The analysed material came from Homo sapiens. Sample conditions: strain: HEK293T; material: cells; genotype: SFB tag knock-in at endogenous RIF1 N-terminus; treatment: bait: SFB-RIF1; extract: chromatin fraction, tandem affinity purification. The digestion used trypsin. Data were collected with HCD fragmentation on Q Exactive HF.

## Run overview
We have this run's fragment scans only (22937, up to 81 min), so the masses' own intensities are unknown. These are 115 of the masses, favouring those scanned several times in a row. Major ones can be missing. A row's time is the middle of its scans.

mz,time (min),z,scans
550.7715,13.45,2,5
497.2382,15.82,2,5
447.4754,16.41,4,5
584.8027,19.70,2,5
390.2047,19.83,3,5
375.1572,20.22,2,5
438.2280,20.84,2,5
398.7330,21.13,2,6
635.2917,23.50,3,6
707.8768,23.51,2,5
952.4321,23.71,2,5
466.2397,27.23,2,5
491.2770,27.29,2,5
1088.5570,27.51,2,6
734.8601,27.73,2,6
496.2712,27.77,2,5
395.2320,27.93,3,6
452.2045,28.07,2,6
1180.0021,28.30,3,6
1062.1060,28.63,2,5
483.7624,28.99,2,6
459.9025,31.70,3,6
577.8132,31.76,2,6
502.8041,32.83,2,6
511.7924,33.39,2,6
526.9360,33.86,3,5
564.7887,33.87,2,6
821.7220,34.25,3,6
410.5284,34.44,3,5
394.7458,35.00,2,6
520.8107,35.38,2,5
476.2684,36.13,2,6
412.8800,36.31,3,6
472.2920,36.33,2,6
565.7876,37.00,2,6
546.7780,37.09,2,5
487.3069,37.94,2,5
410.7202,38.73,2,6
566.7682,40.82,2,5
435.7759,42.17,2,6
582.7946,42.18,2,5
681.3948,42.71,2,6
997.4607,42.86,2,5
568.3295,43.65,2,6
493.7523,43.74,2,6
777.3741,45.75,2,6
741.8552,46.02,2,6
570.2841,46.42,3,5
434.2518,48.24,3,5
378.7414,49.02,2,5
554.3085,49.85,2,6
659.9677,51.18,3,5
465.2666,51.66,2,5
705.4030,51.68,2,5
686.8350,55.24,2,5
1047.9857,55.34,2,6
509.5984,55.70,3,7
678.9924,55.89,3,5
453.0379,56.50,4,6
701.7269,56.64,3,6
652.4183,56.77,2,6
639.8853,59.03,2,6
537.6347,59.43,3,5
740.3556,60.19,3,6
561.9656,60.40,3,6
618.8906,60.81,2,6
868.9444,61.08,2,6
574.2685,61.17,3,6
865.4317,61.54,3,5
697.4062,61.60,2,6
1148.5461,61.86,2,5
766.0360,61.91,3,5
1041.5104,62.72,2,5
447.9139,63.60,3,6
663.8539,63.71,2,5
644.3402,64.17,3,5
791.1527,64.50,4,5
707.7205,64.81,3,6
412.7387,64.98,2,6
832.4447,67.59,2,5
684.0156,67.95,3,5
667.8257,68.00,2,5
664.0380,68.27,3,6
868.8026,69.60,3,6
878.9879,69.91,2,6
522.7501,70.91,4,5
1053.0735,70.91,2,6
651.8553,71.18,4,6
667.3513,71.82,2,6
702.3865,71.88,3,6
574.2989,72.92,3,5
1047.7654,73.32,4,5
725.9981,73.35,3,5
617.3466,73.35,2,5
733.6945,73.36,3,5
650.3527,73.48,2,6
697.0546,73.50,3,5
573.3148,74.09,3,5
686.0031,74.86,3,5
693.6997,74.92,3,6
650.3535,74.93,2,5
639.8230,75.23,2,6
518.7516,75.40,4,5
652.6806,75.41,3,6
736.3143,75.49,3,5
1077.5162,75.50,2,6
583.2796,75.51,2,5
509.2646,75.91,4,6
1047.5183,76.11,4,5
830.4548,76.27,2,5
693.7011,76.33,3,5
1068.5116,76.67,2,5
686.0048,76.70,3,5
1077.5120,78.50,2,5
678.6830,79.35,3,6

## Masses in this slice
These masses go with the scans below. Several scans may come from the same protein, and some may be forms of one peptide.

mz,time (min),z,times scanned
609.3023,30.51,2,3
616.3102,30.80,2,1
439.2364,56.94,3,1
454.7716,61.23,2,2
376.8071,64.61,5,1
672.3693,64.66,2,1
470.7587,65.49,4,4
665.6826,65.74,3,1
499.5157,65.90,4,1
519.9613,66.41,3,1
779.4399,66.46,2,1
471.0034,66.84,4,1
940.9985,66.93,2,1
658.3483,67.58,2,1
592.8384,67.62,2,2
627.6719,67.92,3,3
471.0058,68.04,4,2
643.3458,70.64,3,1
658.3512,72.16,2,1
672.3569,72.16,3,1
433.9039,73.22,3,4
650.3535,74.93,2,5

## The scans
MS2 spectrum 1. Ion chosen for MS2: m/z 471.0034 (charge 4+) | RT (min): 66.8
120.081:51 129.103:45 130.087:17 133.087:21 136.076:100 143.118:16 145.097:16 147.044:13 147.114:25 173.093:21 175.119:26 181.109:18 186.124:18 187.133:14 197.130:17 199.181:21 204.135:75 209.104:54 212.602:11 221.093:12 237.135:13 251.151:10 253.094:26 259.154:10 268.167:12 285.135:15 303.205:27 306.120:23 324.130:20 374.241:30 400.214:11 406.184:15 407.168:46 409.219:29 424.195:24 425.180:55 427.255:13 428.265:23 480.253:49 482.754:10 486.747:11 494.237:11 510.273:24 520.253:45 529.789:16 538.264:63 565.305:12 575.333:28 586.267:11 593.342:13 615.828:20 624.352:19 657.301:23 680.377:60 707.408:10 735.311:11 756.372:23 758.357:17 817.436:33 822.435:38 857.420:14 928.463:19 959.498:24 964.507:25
Annotation:
147.114  y(1)
204.135  y(2)
303.205  y(3)
374.241  y(4)
707.408  y(7)
822.435  y(8)
959.498  y(9)
480.253  y(9)++
529.789  y(10)++
565.305  y(11)++
615.828  y(12)++
209.104  b(2)
324.130  b(3)
425.180  b(4)
538.264  b(5)
129.103  y(1)-H2O
130.087  y(1)-NH3
186.124  y(2)-H2O
306.120  b(3)-H2O
407.168  b(4)-H2O
520.253  b(5)-H2O
181.109  a(2)
510.273  a(5)
145.097  int TA-CO
173.093  int TA
237.135  int VH
253.094  int HD
409.219  int TAVH
120.081  imm F
Putative peptide: HAN[Deamidated]TLITAVHDSFVAVGK (confident, 98%)

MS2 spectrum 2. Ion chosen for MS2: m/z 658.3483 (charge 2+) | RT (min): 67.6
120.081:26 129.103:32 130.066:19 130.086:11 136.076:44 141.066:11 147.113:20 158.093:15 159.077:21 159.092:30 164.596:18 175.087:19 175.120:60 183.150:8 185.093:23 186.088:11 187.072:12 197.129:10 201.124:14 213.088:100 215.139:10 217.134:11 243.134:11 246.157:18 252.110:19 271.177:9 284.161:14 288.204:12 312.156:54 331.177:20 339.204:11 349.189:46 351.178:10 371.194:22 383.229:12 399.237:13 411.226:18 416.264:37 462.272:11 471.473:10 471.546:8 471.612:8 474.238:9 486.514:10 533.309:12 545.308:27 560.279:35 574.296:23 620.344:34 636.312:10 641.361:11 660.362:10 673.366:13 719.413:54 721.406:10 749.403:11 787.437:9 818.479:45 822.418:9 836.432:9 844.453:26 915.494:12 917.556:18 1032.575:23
Annotation:
147.113  y(1)
349.189  y(2)
462.272  y(3)
533.309  y(4)
620.344  y(5)
719.413  y(6)
818.479  y(7)
917.556  y(8)
1032.575  y(9)
187.072  b(2)
129.103  y(1)-H2O
130.086  y(1)-NH3
331.177  y(2)-H2O
159.077  a(2)
312.156  int PDV
411.226  int PDVV
474.238  int SAIW[Oxidation]
159.092  imm W
Putative peptide: DAPDVVVSAIW[Oxidation]K (fairly confident, 90%)

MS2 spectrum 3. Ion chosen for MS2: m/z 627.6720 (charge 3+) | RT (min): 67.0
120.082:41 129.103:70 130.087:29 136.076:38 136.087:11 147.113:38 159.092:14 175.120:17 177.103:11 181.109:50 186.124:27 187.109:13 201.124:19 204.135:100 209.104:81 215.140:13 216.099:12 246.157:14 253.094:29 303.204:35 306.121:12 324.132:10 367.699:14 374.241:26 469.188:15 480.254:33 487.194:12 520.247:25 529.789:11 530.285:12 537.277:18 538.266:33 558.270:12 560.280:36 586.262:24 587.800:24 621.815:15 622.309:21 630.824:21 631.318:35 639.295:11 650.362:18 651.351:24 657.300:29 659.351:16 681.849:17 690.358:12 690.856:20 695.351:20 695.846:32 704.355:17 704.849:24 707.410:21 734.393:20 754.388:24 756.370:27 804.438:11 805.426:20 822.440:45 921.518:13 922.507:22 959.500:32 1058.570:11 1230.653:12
Same neutral mass as scan 1, in a different charge state and at about the same time. The peaks in common include scan 1's y(2), y(3), y(4), y(7), y(8), y(9), y(9)++ and y(10)++.
Annotation:
147.113  y(1)
204.135  y(2)
303.204  y(3)
374.241  y(4)
707.410  y(7)
822.440  y(8)
959.500  y(9)
480.254  y(9)++
1058.570  y(10)
529.789  y(10)++
1230.653  y(12)
209.104  b(2)
324.132  b(3)
538.266  b(5)
651.351  b(6)
922.507  b(9)
530.285  b(10)++
587.800  b(11)++
631.318  b(12)++
704.849  b(13)++
754.388  b(14)++
129.103  y(1)-H2O
130.087  y(1)-NH3
186.124  y(2)-H2O
187.109  y(2)-NH3
306.121  b(3)-H2O
734.393  b(7)-H2O
367.699  b(7)-H2O++
805.426  b(8)-H2O
622.309  b(12)-H2O++
695.846  b(13)-H2O++
181.109  a(2)
215.140  int TL
253.094  int HD
487.194  int HDSF
120.082  imm F
Putative peptide: HAN[Deamidated]TLITAVHDSFVAVGK (confident, 99%)

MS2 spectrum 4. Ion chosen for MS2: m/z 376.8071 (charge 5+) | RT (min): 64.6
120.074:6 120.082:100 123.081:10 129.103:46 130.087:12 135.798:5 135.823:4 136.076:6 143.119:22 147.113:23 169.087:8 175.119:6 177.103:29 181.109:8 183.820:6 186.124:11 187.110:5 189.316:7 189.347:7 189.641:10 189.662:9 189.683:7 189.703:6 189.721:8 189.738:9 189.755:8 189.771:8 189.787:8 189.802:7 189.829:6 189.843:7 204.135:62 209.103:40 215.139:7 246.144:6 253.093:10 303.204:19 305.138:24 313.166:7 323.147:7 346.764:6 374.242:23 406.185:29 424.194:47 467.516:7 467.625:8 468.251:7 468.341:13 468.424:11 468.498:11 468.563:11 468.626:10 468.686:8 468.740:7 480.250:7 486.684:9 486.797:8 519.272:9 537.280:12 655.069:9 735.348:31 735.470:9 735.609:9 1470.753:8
Compared with scan 1, the neutral mass is about 0.99 Da lighter. The peaks in common include scan 1's b(2), y(1), y(2), y(3), y(4) and y(9)++. Moved by the same mass: that scan's b(3) to 323.147, b(4) to 424.194, b(5) to 537.280.
Annotation:
147.113  y(1)
204.135  y(2)
303.204  y(3)
374.242  y(4)
480.250  y(9)++
209.103  b(2)
323.147  b(3)
424.194  b(4)
537.280  b(5)
129.103  y(1)-H2O
130.087  y(1)-NH3
186.124  y(2)-H2O
187.110  y(2)-NH3
305.138  b(3)-H2O
406.185  b(4)-H2O
519.272  b(5)-H2O
181.109  a(2)
215.139  int TL
253.093  int HD
120.082  imm F
Putative peptide: HANTLITAVHDSFVAVGK (confident, 99%)

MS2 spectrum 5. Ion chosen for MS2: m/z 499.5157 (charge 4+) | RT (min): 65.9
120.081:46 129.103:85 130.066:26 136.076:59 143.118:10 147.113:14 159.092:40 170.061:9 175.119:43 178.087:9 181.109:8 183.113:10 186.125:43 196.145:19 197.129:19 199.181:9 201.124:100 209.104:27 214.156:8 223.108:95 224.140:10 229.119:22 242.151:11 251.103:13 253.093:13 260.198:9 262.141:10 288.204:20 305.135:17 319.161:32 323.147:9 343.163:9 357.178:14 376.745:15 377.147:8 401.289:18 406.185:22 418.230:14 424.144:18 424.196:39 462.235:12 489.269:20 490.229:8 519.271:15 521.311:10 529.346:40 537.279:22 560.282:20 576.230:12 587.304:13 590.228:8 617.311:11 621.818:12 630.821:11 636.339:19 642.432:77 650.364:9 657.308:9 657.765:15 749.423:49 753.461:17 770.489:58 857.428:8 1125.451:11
Against scan 4, the neutral mass is about 115.03 Da heavier. Shared peaks include scan 4's b(2), b(3), b(4) and b(5). Moved by the same mass: that scan's y(1) to 262.141 (y(2) here), y(2) to 319.161 (y(3) here), y(3) to 418.230 (y(4) here), y(4) to 489.269 (y(5) here).
Annotation:
262.141  y(2)
319.161  y(3)
418.230  y(4)
489.269  y(5)
209.104  b(2)
323.147  b(3)
424.196  b(4)
537.279  b(5)
650.364  b(6)
587.304  b(11)++
630.821  b(12)++
305.135  b(3)-H2O
406.185  b(4)-H2O
519.271  b(5)-H2O
621.818  b(12)-H2O++
181.109  a(2)
120.081  imm F
Putative peptide: HANTLITAVHDSFVAVGKD (confident, 98%)

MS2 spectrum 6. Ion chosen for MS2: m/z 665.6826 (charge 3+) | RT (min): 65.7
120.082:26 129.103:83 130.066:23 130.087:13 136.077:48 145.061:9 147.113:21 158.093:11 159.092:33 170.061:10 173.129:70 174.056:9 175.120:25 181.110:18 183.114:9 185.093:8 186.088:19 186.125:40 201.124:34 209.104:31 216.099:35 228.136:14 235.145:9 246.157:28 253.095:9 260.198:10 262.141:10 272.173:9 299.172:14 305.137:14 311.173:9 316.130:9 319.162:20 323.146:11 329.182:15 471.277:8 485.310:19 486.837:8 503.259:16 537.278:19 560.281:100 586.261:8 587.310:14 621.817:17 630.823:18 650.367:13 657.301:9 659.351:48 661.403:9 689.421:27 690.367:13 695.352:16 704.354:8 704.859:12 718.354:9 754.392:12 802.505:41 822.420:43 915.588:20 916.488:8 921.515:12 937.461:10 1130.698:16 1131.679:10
The same neutral mass as scan 5, at another charge and at about the same time. Shared peaks include scan 5's b(2), b(3), b(5), b(6), b(11)++, b(12)++, y(2) and y(3).
Annotation:
262.141  y(2)
319.162  y(3)
937.461  y(9)
209.104  b(2)
323.146  b(3)
537.278  b(5)
650.367  b(6)
921.515  b(9)
587.310  b(11)++
630.823  b(12)++
704.354  b(13)++
305.137  b(3)-H2O
621.817  b(12)-H2O++
695.352  b(13)-H2O++
181.110  a(2)
228.136  int AVG
311.173  int NTL-H2O
329.182  int NTL
120.082  imm F
704.859  b(13)++ M+1
Putative peptide: HANTLITAVHDSFVAVGKD (confident, 99%)

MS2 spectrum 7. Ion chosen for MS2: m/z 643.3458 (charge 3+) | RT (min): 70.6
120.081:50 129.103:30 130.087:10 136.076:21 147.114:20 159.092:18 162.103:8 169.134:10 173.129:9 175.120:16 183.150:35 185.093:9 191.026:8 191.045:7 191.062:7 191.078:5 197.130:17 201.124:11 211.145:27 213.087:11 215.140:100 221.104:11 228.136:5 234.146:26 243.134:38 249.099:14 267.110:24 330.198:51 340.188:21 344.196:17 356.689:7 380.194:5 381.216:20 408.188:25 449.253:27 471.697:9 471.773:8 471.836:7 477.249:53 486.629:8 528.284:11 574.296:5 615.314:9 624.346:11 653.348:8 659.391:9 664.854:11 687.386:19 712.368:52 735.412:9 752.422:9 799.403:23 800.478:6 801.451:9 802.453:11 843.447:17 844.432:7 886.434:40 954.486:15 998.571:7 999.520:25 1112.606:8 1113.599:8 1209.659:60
Annotation:
147.114  y(1)
234.146  y(2)
381.216  y(3)
528.284  y(4)
615.314  y(5)
712.368  y(6)
356.689  y(6)++
799.403  y(7)
886.434  y(8)
999.520  y(9)
1112.606  y(10)
1209.659  y(11)
843.447  y(15)++
243.134  b(2)
340.188  b(3)
129.103  y(1)-H2O
130.087  y(1)-NH3
664.854  y(12)-H2O++
215.140  a(2)
173.129  int IS-CO
183.150  int PL-CO
185.093  int SP
201.124  int IS
211.145  int PL
249.099  int EH-H2O
267.110  int EH
380.194  int LEH
477.249  int PLEH
687.386  int PLEHPL
120.081  imm F
Putative peptide: LEPLEHPLISSPSFFSK (confident, 99%)

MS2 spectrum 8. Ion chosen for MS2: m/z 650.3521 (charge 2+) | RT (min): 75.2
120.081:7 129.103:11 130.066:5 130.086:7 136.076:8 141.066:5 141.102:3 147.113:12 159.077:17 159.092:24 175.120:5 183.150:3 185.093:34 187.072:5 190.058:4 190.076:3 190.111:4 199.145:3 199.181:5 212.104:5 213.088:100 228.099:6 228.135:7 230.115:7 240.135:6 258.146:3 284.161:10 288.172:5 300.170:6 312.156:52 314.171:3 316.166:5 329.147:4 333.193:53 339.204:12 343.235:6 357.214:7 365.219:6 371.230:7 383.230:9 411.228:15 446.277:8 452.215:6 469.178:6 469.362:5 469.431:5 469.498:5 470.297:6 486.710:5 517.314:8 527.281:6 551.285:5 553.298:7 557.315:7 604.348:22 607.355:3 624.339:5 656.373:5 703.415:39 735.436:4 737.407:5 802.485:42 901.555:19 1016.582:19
Relative to scan 2, this peptide measures about 15.99 Da lighter. Recurring here: scan 2's b(2) and y(1). Moved by the same mass: that scan's y(2) to 333.193, y(3) to 446.277, y(4) to 517.314, y(5) to 604.348, y(6) to 703.415.
Annotation:
147.113  y(1)
333.193  y(2)
446.277  y(3)
517.314  y(4)
604.348  y(5)
703.415  y(6)
802.485  y(7)
901.555  y(8)
1016.582  y(9)
557.315  y(10)++
187.072  b(2)
129.103  y(1)-H2O
130.086  y(1)-NH3
316.166  y(2)-NH3
159.077  a(2)
240.135  int VSA-H2O
258.146  int VSA
312.156  int PDV
314.171  int DVV
357.214  int VVSA
371.230  int VSAI
411.228  int PDVV
159.092  imm W
Putative peptide: DAPDVVVSAIWK (confident, 99%)

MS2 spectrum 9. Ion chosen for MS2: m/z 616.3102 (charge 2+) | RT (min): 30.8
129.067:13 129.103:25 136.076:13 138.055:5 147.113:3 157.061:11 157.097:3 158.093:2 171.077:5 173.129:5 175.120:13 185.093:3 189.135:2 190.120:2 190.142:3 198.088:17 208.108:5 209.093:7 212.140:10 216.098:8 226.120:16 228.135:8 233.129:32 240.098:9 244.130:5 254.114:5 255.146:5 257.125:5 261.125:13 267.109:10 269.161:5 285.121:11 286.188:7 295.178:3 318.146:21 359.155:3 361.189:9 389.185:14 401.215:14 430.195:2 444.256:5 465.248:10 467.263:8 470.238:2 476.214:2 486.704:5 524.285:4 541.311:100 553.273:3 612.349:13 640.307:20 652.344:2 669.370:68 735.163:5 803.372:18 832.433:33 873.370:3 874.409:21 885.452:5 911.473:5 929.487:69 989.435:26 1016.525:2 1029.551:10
Annotation:
189.135  y(1)
286.188  y(2)
444.256  y(4)
541.311  y(5)
612.349  y(6)
669.370  y(7)
832.433  y(8)
929.487  y(9)
465.248  y(9)++
1016.525  y(10)
129.067  b(2)
216.098  b(3)
269.161  y(2)-NH3
524.285  y(5)-NH3
652.344  y(7)-NH3
911.473  y(9)-H2O
198.088  b(3)-H2O
285.121  b(4)-H2O
157.097  int SP-CO
185.093  int SP
226.120  int GAP
233.129  int PY-CO
261.125  int PY
318.146  int PYG
389.185  int PYGA
136.076  imm Y
Putative peptide: GASSPYGAPGTPR[Methyl] (fairly confident, 85%)

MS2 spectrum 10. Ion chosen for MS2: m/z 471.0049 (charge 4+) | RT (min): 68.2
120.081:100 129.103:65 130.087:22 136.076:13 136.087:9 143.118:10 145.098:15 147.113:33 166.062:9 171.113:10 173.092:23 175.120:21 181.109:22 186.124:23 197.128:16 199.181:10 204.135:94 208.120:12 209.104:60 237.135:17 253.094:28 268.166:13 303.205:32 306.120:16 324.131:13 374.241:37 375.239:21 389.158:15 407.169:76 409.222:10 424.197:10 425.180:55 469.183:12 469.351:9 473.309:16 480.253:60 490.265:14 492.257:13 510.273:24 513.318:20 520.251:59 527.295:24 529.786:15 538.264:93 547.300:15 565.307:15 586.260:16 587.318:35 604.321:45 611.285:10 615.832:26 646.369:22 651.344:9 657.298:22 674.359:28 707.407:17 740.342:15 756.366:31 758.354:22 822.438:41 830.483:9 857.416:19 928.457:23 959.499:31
Same neutral mass as scan 3, in a different charge state. Recurring here: that scan's y(2), y(3), y(4), y(7), y(8), y(9), y(9)++ and y(10)++.
Annotation:
147.113  y(1)
204.135  y(2)
303.205  y(3)
374.241  y(4)
473.309  y(5)
707.407  y(7)
822.438  y(8)
959.499  y(9)
480.253  y(9)++
529.786  y(10)++
565.307  y(11)++
615.832  y(12)++
209.104  b(2)
324.131  b(3)
425.180  b(4)
538.264  b(5)
651.344  b(6)
129.103  y(1)-H2O
130.087  y(1)-NH3
186.124  y(2)-H2O
306.120  b(3)-H2O
407.169  b(4)-H2O
520.251  b(5)-H2O
181.109  a(2)
143.118  int AV-CO
145.098  int TA-CO
171.113  int AV
173.092  int TA
237.135  int VH
253.094  int HD
409.222  int TAVH
120.081  imm F
Putative peptide: HAN[Deamidated]TLITAVHDSFVAVGK (confident, 99%)

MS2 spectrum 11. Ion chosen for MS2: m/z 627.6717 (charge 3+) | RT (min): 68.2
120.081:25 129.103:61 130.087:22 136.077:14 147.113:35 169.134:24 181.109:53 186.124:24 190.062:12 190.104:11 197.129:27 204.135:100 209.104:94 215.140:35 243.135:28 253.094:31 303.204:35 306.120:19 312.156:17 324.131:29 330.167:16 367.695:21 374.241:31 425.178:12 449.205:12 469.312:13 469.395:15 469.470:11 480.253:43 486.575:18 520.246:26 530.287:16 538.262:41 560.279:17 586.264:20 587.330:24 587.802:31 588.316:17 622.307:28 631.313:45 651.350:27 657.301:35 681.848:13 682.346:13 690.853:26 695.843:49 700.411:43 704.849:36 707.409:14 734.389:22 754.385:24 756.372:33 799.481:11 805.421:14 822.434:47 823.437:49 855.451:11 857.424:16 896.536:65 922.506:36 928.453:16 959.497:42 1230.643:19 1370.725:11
Same precursor as scan 3. The peaks in common include that scan's y(2), y(3), y(4), y(7), y(8), y(9), y(9)++ and y(12).
Annotation:
147.113  y(1)
204.135  y(2)
303.204  y(3)
374.241  y(4)
707.409  y(7)
822.434  y(8)
959.497  y(9)
480.253  y(9)++
1230.643  y(12)
209.104  b(2)
324.131  b(3)
425.178  b(4)
538.262  b(5)
651.350  b(6)
823.437  b(8)
922.506  b(9)
530.287  b(10)++
587.802  b(11)++
631.313  b(12)++
704.849  b(13)++
754.385  b(14)++
129.103  y(1)-H2O
130.087  y(1)-NH3
186.124  y(2)-H2O
306.120  b(3)-H2O
520.246  b(5)-H2O
734.389  b(7)-H2O
367.695  b(7)-H2O++
805.421  b(8)-H2O
622.307  b(12)-H2O++
695.843  b(13)-H2O++
181.109  a(2)
197.129  int TL-H2O
215.140  int TL
253.094  int HD
312.156  int N[Deamidated]TL-H2O
330.167  int N[Deamidated]TL
449.205  int DSFV
120.081  imm F
Putative peptide: HAN[Deamidated]TLITAVHDSFVAVGK (confident, 99%)

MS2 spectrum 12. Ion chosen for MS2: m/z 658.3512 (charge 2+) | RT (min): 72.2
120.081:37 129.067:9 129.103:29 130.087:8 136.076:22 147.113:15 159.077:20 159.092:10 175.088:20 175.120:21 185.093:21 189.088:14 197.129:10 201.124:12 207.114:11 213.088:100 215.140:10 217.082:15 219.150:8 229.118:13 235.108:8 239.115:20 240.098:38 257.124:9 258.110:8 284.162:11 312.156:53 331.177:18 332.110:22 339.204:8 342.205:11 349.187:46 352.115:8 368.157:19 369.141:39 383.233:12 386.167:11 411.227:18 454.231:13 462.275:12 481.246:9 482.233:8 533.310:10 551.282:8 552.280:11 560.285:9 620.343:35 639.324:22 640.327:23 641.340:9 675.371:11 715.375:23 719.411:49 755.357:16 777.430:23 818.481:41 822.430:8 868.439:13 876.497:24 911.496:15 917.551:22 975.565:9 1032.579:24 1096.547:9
The same precursor as scan 2, but 5 min later. Shared peaks include that scan's y(2), y(3), y(4), y(5), y(6), y(7), y(8) and y(9).
Annotation:
147.113  y(1)
349.187  y(2)
462.275  y(3)
533.310  y(4)
620.343  y(5)
719.411  y(6)
818.481  y(7)
917.551  y(8)
1032.579  y(9)
129.103  y(1)-H2O
130.087  y(1)-NH3
331.177  y(2)-H2O
159.077  a(2)
312.156  int PDV
411.227  int PDVV
159.092  imm W
Putative peptide: DAPDVVVSAIW[Oxidation]K (fairly confident, 90%)

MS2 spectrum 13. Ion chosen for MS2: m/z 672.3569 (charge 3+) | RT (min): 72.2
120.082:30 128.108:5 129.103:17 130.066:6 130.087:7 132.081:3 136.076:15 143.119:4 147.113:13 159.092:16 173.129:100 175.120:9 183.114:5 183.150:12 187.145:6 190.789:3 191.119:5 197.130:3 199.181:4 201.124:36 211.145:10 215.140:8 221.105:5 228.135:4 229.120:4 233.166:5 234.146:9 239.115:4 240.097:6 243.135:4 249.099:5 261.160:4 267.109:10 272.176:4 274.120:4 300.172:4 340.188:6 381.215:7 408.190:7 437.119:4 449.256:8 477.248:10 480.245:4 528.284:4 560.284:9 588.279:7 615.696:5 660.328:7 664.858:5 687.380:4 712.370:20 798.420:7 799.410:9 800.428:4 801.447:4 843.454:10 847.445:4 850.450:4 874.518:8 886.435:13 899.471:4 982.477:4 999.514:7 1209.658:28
Relative to scan 7, the neutral mass is about 87.03 Da heavier. The peaks in common include scan 7's y(3), y(4), y(6), y(7), y(8), y(9), y(11) and y(15)++.
Annotation:
147.113  y(1)
234.146  y(2)
381.215  y(3)
528.284  y(4)
712.370  y(6)
799.410  y(7)
886.435  y(8)
999.514  y(9)
1209.658  y(11)
843.454  y(15)++
201.124  b(2)
129.103  y(1)-H2O
130.087  y(1)-NH3
664.858  y(12)-H2O++
183.114  b(2)-H2O
173.129  a(2)
183.150  int PL-CO
211.145  int PL
215.140  int LE-CO
239.115  int EH-CO
243.135  int LE
249.099  int EH-H2O
267.109  int EH
340.188  int LEP
477.248  int PLEH
120.082  imm F
Putative peptide: SLEPLEHPLISSPSFFSK (confident, 99%)

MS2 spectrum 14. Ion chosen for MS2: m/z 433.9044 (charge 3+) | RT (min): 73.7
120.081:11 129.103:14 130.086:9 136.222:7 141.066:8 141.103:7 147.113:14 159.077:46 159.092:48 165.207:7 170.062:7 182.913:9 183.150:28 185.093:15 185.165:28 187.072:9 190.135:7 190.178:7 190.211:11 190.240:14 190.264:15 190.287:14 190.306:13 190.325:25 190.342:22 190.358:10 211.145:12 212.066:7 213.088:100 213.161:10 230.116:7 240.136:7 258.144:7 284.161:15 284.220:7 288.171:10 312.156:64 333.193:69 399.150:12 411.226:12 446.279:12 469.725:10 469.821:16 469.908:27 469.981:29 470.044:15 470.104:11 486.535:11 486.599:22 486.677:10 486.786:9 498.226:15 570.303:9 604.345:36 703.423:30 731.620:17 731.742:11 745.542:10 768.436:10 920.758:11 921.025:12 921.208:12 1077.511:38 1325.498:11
The same neutral mass as scan 8, in a different charge state. Shared peaks include that scan's b(2), y(1), y(2), y(3), y(5) and y(6).
Annotation:
147.113  y(1)
333.193  y(2)
446.279  y(3)
604.345  y(5)
703.423  y(6)
187.072  b(2)
399.150  b(4)
498.226  b(5)
129.103  y(1)-H2O
130.086  y(1)-NH3
159.077  a(2)
240.136  int VSA-H2O
258.144  int VSA
312.156  int PDV
411.226  int PDVV
159.092  imm W
Putative peptide: DAPDVVVSAIWK (confident, 99%)

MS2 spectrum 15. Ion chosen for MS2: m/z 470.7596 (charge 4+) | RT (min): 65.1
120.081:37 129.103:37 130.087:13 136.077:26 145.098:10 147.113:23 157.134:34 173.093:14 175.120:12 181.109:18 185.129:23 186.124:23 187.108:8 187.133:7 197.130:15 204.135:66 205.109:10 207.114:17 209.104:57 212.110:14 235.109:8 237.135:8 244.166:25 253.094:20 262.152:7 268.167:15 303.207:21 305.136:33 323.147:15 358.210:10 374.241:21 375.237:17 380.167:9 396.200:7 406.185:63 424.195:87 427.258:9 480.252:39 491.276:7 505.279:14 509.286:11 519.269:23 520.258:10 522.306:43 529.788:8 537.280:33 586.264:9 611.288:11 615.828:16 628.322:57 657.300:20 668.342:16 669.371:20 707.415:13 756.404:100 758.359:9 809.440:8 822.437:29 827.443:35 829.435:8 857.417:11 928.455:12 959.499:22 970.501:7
The same neutral mass as scan 4, in a different charge state and at about the same time. The peaks in common include that scan's b(3), b(4), b(5), y(1), y(2), y(3), y(4) and y(9)++.
Annotation:
147.113  y(1)
204.135  y(2)
303.207  y(3)
374.241  y(4)
707.415  y(7)
959.499  y(9)
480.252  y(9)++
615.828  y(12)++
209.104  b(2)
323.147  b(3)
424.195  b(4)
537.280  b(5)
529.788  b(10)++
129.103  y(1)-H2O
130.087  y(1)-NH3
186.124  y(2)-H2O
187.108  y(2)-NH3
305.136  b(3)-H2O
406.185  b(4)-H2O
519.269  b(5)-H2O
520.258  b(5)-NH3
181.109  a(2)
396.200  a(4)
509.286  a(5)
145.098  int TA-CO
173.093  int TA
207.114  int SF-CO
235.109  int SF
237.135  int VH
253.094  int HD
120.081  imm F
Putative peptide: HANTLITAVHDSFVAVGK (confident, 99%)

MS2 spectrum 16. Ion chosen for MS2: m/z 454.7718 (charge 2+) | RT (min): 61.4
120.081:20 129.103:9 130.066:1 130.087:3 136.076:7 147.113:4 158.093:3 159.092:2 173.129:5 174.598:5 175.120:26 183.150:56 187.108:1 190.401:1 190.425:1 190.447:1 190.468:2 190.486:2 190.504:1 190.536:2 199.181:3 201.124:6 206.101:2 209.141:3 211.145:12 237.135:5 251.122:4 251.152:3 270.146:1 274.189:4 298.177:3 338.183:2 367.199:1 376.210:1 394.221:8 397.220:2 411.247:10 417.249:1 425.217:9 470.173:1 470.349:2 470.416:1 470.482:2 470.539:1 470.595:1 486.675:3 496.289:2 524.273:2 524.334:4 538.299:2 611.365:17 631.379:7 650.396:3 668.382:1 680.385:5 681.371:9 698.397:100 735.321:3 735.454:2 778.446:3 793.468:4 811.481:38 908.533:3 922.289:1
Annotation:
175.120  y(1)
274.189  y(2)
411.247  y(3)
524.334  y(4)
611.365  y(5)
698.397  y(6)
811.481  y(7)
211.145  b(2)
298.177  b(3)
158.093  y(1)-NH3
394.221  y(3)-NH3
680.385  y(6)-H2O
681.371  y(6)-NH3
793.468  y(7)-H2O
367.199  b(4)-H2O
183.150  a(2)
908.533  p
173.129  int LS-CO
201.124  int LS
209.141  int HV-CO
237.135  int HV
251.152  int IH
338.183  int SIH
425.217  int SSIH
Putative peptide: PLSSIHVR (confident, 99%)

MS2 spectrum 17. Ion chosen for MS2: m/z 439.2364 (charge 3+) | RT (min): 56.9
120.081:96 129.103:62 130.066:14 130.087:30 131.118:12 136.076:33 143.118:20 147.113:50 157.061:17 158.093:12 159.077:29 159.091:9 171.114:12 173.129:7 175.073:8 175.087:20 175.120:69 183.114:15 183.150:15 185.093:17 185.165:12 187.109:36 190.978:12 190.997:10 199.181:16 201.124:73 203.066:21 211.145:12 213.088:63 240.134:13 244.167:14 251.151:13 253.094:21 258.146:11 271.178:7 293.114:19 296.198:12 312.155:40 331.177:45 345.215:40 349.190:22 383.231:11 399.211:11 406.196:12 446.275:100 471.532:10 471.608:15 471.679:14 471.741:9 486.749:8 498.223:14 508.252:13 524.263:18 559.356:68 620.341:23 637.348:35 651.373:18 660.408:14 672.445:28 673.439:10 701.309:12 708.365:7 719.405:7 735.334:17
Annotation:
147.113  y(1)
349.190  y(2)
620.341  y(5)
719.405  y(6)
498.223  b(5)
129.103  y(1)-H2O
130.087  y(1)-NH3
331.177  y(2)-H2O
159.077  a(2)
159.091  imm W
Putative peptide: DAPDVVVSAIW[Oxidation]K (tentative, 40%)

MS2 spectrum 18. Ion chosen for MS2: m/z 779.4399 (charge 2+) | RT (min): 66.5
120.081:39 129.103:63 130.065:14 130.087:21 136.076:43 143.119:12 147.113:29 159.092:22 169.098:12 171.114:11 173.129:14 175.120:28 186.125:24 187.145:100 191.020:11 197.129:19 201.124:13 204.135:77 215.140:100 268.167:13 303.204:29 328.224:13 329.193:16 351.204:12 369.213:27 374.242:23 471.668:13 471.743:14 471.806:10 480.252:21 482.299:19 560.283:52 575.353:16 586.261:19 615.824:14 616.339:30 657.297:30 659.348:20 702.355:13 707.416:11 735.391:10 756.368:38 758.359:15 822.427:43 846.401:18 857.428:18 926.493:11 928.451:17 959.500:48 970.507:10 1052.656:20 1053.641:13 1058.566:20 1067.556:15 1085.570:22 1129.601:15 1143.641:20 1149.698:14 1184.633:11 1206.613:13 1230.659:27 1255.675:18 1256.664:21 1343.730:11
Against scan 4, the neutral mass is about 322.13 Da lighter. Shared peaks include scan 4's y(1), y(2), y(3), y(4) and y(9)++. Shifted by that mass: that scan's b(5) to 215.140 (b(2) here).
Annotation:
147.113  y(1)
204.135  y(2)
303.204  y(3)
374.242  y(4)
707.416  y(7)
959.500  y(9)
480.252  y(9)++
1058.566  y(10)
1129.601  y(11)
1230.659  y(12)
615.824  y(12)++
1343.730  y(13)
215.140  b(2)
328.224  b(3)
1085.570  b(10)
1184.633  b(11)
1255.675  b(12)
129.103  y(1)-H2O
130.087  y(1)-NH3
186.125  y(2)-H2O
471.743  y(9)-NH3++
197.129  b(2)-H2O
482.299  b(5)-H2O
1067.556  b(10)-H2O
187.145  a(2)
143.119  int AV-CO
171.114  int AV
120.081  imm F
Putative peptide: TLITAVHDSFVAVGK (confident, 99%)

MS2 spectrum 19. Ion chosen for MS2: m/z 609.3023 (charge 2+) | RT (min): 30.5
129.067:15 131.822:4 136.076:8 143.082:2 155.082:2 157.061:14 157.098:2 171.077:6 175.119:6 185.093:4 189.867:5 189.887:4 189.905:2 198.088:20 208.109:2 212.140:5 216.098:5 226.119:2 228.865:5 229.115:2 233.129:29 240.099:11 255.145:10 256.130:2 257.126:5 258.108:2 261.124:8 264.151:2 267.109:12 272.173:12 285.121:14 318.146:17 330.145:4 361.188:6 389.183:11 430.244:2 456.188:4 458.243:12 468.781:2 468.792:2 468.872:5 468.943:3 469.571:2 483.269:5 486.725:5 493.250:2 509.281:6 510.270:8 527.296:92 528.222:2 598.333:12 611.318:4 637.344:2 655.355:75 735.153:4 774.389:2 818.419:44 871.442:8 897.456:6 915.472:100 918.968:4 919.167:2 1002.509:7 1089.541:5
Against scan 9, the neutral mass is about 14.02 Da lighter. Recurring here: scan 9's b(2) and b(3). Shifted by that mass: that scan's y(1) to 175.119, y(2) to 272.173, y(4) to 430.244, y(5) to 527.296, y(6) to 598.333.
Annotation:
175.119  y(1)
272.173  y(2)
430.244  y(4)
527.296  y(5)
598.333  y(6)
655.355  y(7)
818.419  y(8)
915.472  y(9)
458.243  y(9)++
1002.509  y(10)
1089.541  y(11)
129.067  b(2)
216.098  b(3)
255.145  y(2)-NH3
509.281  y(5)-H2O
510.270  y(5)-NH3
637.344  y(7)-H2O
897.456  y(9)-H2O
198.088  b(3)-H2O
285.121  b(4)-H2O
155.082  int PG
157.098  int SP-CO
185.093  int SP
226.119  int GAP
233.129  int PY-CO
256.130  int PGT
261.124  int PY
318.146  int PYG
389.183  int PYGA
136.076  imm Y
Putative peptide: GASSPYGAPGTPR (confident, 99%)

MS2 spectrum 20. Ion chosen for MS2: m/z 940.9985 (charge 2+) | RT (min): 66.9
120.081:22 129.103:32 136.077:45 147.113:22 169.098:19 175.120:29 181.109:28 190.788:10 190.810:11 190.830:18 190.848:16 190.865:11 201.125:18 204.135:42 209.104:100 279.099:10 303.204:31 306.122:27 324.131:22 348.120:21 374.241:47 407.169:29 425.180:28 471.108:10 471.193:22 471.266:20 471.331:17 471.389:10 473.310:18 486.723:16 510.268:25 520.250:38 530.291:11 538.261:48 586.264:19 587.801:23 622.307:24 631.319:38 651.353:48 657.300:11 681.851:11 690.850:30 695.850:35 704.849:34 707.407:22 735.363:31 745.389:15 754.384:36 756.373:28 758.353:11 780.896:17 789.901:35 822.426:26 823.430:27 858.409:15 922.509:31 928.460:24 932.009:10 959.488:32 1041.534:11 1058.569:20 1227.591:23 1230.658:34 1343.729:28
The same neutral mass as scan 1, at another charge and at about the same time. Recurring here: scan 1's b(5), y(1), y(2), y(3), y(4), y(7), y(8) and y(9).
Annotation:
147.113  y(1)
204.135  y(2)
303.204  y(3)
374.241  y(4)
473.310  y(5)
707.407  y(7)
822.426  y(8)
959.488  y(9)
1058.569  y(10)
1230.658  y(12)
1343.729  y(13)
209.104  b(2)
324.131  b(3)
425.180  b(4)
538.261  b(5)
651.353  b(6)
823.430  b(8)
922.509  b(9)
530.291  b(10)++
587.801  b(11)++
631.319  b(12)++
704.849  b(13)++
754.384  b(14)++
789.901  b(15)++
129.103  y(1)-H2O
306.122  b(3)-H2O
407.169  b(4)-H2O
520.250  b(5)-H2O
735.363  b(7)-NH3
1041.534  b(10)-H2O
622.307  b(12)-H2O++
695.850  b(13)-H2O++
745.389  b(14)-H2O++
780.896  b(15)-H2O++
181.109  a(2)
510.268  a(5)
932.009  p-H2O++
120.081  imm F
Putative peptide: HAN[Deamidated]TLITAVHDSFVAVGK (confident, 99%)

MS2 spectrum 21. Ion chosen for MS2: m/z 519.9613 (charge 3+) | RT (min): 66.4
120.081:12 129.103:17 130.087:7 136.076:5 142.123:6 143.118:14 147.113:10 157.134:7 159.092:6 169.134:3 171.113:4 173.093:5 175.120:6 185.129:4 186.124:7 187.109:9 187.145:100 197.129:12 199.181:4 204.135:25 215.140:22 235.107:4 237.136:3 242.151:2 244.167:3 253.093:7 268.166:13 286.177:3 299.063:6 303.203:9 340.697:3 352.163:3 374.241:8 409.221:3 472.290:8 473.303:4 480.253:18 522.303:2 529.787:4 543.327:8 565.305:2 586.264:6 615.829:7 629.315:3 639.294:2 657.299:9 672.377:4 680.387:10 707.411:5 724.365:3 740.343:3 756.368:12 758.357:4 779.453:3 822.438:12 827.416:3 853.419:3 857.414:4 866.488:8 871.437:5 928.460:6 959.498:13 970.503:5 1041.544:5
Same neutral mass as scan 18, in a different charge state and at about the same time. The peaks in common include that scan's y(1), y(2), y(3), y(4), y(7), y(9), y(9)++ and y(12)++.
Annotation:
147.113  y(1)
204.135  y(2)
303.203  y(3)
374.241  y(4)
707.411  y(7)
822.438  y(8)
959.498  y(9)
480.253  y(9)++
529.787  y(10)++
565.305  y(11)++
615.829  y(12)++
672.377  y(13)++
215.140  b(2)
129.103  y(1)-H2O
130.087  y(1)-NH3
186.124  y(2)-H2O
187.109  y(2)-NH3
286.177  y(3)-NH3
1041.544  y(10)-NH3
197.129  b(2)-H2O
187.145  a(2)
143.118  int AV-CO
171.113  int AV
173.093  int TA
235.107  int SF
237.136  int VH
253.093  int HD
352.163  int VHD
409.221  int TAVH
120.081  imm F
Putative peptide: TLITAVHDSFVAVGK (confident, 99%)

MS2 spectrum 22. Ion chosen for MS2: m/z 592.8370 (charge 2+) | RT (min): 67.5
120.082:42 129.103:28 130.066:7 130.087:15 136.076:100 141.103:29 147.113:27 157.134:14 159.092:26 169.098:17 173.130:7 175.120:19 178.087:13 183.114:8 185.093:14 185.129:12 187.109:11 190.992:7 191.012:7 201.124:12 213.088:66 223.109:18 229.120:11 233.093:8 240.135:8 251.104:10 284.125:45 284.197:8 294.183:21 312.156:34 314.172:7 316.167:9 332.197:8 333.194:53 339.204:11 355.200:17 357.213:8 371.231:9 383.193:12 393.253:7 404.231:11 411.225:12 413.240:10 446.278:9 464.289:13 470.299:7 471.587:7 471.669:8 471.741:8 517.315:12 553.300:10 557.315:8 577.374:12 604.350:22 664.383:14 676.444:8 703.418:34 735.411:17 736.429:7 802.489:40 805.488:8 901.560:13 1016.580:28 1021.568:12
Compared with scan 8, the neutral mass is about 115.03 Da lighter. Shared peaks include scan 8's y(3), y(4), y(5), y(6), y(7), y(8), y(9) and y(10)++.
Annotation:
147.113  y(1)
333.194  y(2)
446.278  y(3)
517.315  y(4)
604.350  y(5)
703.418  y(6)
802.489  y(7)
901.560  y(8)
1016.580  y(9)
557.315  y(10)++
169.098  b(2)
284.125  b(3)
383.193  b(4)
129.103  y(1)-H2O
130.087  y(1)-NH3
316.167  y(2)-NH3
141.103  a(2)
355.200  a(4)
312.156  int PDV
314.172  int DVV
357.213  int VVSA
371.231  int VSAI
411.225  int PDVV
413.240  int DVVV
159.092  imm W
Putative peptide: APDVVVSAIWK (confident, 99%)

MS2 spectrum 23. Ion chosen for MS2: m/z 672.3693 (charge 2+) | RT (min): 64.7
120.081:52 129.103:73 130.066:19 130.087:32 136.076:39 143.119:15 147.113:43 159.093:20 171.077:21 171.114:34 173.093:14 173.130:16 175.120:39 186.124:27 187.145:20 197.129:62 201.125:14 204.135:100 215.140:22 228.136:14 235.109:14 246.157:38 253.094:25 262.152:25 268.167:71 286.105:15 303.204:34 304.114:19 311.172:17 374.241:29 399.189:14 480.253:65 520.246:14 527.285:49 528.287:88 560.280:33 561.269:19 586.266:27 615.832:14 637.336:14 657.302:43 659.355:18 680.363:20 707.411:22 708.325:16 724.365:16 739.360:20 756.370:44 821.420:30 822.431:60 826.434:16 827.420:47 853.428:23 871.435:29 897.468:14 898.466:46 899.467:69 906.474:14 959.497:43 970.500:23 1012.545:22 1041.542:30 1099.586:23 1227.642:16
Compared with scan 21, this peptide measures about 214.14 Da lighter. The peaks in common include that scan's y(2), y(3), y(4), y(7), y(8), y(9), y(9)++ and y(12)++.
Annotation:
147.113  y(1)
204.135  y(2)
303.204  y(3)
374.241  y(4)
707.411  y(7)
822.431  y(8)
959.497  y(9)
480.253  y(9)++
615.832  y(12)++
215.140  b(2)
637.336  b(6)
724.365  b(7)
871.435  b(8)
970.500  b(9)
1041.542  b(10)
129.103  y(1)-H2O
130.087  y(1)-NH3
186.124  y(2)-H2O
197.129  b(2)-H2O
268.167  b(3)-H2O
853.428  b(8)-H2O
187.145  a(2)
143.119  int AV-CO
171.114  int AV
173.093  int TA
228.136  int AVG
235.109  int SF
253.094  int HD
120.081  imm F
Putative peptide: ITAVHDSFVAVGK (confident, 99%)

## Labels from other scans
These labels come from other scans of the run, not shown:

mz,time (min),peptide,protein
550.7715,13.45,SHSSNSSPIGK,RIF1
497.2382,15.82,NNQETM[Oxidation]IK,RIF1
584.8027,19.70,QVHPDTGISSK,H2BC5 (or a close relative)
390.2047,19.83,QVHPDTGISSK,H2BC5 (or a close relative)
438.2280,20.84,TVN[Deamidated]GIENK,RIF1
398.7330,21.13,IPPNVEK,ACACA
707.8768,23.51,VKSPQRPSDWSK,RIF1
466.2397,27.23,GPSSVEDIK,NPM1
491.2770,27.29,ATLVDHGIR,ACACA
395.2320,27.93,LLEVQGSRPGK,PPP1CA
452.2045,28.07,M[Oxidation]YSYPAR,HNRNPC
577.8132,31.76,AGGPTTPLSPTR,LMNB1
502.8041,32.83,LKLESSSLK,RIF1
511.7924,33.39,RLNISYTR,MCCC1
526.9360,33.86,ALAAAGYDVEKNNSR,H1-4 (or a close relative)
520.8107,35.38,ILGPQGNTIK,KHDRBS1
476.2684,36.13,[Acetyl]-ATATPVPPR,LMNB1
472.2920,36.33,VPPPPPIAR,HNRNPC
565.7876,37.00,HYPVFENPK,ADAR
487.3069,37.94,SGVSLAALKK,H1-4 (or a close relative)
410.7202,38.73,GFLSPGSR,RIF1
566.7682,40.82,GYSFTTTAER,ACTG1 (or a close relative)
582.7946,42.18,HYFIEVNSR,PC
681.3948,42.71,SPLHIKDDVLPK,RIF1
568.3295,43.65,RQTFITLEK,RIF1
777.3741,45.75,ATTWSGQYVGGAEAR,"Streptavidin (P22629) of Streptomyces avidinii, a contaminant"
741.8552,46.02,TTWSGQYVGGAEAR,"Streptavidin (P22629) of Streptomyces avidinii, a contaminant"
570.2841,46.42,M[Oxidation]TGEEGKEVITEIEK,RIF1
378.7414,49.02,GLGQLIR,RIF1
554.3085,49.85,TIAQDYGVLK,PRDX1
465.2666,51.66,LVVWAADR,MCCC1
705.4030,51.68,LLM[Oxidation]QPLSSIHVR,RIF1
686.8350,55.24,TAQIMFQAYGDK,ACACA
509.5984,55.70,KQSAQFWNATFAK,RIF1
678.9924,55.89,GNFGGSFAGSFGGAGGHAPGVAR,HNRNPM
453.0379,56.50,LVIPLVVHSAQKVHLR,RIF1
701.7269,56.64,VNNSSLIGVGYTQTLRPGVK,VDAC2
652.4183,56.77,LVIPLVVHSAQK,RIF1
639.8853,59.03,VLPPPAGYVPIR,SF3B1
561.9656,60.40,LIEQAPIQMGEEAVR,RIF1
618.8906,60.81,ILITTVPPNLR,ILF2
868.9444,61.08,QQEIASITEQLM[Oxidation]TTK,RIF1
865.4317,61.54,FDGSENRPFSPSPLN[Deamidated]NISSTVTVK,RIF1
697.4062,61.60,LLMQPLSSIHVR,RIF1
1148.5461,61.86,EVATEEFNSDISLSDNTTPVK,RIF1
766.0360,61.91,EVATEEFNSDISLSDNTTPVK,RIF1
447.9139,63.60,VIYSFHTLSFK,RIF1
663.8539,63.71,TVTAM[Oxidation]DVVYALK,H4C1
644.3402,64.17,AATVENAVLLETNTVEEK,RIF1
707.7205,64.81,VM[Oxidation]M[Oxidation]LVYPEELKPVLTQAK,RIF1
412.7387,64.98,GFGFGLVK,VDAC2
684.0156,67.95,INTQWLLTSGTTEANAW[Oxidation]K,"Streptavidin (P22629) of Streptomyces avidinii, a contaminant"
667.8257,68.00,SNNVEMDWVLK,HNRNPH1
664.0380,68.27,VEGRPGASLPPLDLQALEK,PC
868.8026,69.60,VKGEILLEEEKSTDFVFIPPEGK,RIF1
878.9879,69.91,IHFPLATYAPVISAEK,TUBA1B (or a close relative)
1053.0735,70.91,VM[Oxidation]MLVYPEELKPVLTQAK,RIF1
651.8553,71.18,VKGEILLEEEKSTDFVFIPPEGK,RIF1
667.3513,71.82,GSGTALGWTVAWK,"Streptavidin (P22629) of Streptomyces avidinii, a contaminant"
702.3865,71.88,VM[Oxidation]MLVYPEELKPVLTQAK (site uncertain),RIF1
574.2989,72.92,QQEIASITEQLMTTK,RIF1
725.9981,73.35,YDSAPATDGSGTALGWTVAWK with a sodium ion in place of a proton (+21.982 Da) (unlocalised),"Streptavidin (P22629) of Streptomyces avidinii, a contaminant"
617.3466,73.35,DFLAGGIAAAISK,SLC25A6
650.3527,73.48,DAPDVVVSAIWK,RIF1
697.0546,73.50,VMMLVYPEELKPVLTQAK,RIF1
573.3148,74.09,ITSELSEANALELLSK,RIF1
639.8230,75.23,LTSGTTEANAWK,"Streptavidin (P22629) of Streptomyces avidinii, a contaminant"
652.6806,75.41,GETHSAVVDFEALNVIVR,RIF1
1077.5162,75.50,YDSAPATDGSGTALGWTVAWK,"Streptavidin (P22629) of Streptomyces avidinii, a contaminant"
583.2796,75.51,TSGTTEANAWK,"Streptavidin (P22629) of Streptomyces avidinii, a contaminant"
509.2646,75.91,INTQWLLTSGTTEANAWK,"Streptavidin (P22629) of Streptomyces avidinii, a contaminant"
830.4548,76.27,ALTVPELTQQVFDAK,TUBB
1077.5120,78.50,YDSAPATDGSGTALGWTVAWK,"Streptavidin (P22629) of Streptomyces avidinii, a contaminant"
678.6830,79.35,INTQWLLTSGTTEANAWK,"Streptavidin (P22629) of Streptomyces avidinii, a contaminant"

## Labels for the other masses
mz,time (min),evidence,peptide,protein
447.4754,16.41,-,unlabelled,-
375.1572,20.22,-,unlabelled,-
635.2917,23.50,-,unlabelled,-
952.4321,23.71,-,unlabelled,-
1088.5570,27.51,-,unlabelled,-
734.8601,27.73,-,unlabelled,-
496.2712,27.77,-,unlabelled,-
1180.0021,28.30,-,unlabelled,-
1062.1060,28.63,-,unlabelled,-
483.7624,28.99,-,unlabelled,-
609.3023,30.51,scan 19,GASSPYGAPGTPR,RIF1
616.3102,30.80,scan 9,GASSPYGAPGTPR[Methyl],RIF1
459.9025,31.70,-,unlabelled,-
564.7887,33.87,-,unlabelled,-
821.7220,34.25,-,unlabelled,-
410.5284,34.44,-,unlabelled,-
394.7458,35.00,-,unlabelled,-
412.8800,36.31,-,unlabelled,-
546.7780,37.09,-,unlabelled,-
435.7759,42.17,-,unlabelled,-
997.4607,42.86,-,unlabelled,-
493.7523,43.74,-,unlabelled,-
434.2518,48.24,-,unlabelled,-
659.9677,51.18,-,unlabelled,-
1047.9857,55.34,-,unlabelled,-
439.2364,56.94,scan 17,DAPDVVVSAIW[Oxidation]K (only a guess),"RIF1, if the peptide is right"
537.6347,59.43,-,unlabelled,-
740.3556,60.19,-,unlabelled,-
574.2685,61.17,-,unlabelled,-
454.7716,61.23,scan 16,PLSSIHVR,RIF1
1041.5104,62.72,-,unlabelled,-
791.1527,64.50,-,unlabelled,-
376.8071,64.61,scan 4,HANTLITAVHDSFVAVGK,RIF1
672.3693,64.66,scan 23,ITAVHDSFVAVGK,RIF1
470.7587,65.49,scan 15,HANTLITAVHDSFVAVGK,RIF1
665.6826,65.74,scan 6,HANTLITAVHDSFVAVGKD,RIF1
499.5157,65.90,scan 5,HANTLITAVHDSFVAVGKD,RIF1
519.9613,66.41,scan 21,TLITAVHDSFVAVGK,RIF1
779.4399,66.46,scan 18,TLITAVHDSFVAVGK,RIF1
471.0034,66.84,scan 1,HAN[Deamidated]TLITAVHDSFVAVGK,RIF1
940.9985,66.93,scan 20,HAN[Deamidated]TLITAVHDSFVAVGK,RIF1
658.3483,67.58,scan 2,DAPDVVVSAIW[Oxidation]K,RIF1
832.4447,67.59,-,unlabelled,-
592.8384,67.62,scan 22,APDVVVSAIWK,RIF1
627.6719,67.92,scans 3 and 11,HAN[Deamidated]TLITAVHDSFVAVGK,RIF1
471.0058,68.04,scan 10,HAN[Deamidated]TLITAVHDSFVAVGK,RIF1
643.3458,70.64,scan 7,LEPLEHPLISSPSFFSK,RIF1
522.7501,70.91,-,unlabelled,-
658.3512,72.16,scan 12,DAPDVVVSAIW[Oxidation]K,RIF1
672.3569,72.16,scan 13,SLEPLEHPLISSPSFFSK,RIF1
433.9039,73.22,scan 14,DAPDVVVSAIWK,RIF1
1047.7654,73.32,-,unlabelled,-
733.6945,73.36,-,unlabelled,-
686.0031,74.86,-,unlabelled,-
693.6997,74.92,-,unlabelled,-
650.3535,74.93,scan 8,DAPDVVVSAIWK,RIF1
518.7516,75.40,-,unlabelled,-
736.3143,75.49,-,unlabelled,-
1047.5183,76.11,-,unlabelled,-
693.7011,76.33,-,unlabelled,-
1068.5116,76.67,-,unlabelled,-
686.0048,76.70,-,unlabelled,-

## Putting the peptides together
- Scans 1, 2, 3, 4, 5, 6, 7, 8, 9, 10, 11, 12, 13, 14, 15, 16, 18, 19, 20, 21, 22 and 23: 10 peptides of Telomere-associated protein RIF1 (RIF1, Q5UIP0). These scans cover residues 323-330, 399-411 and 456-503 of its 2472 residues. Scan 17 may belong here too.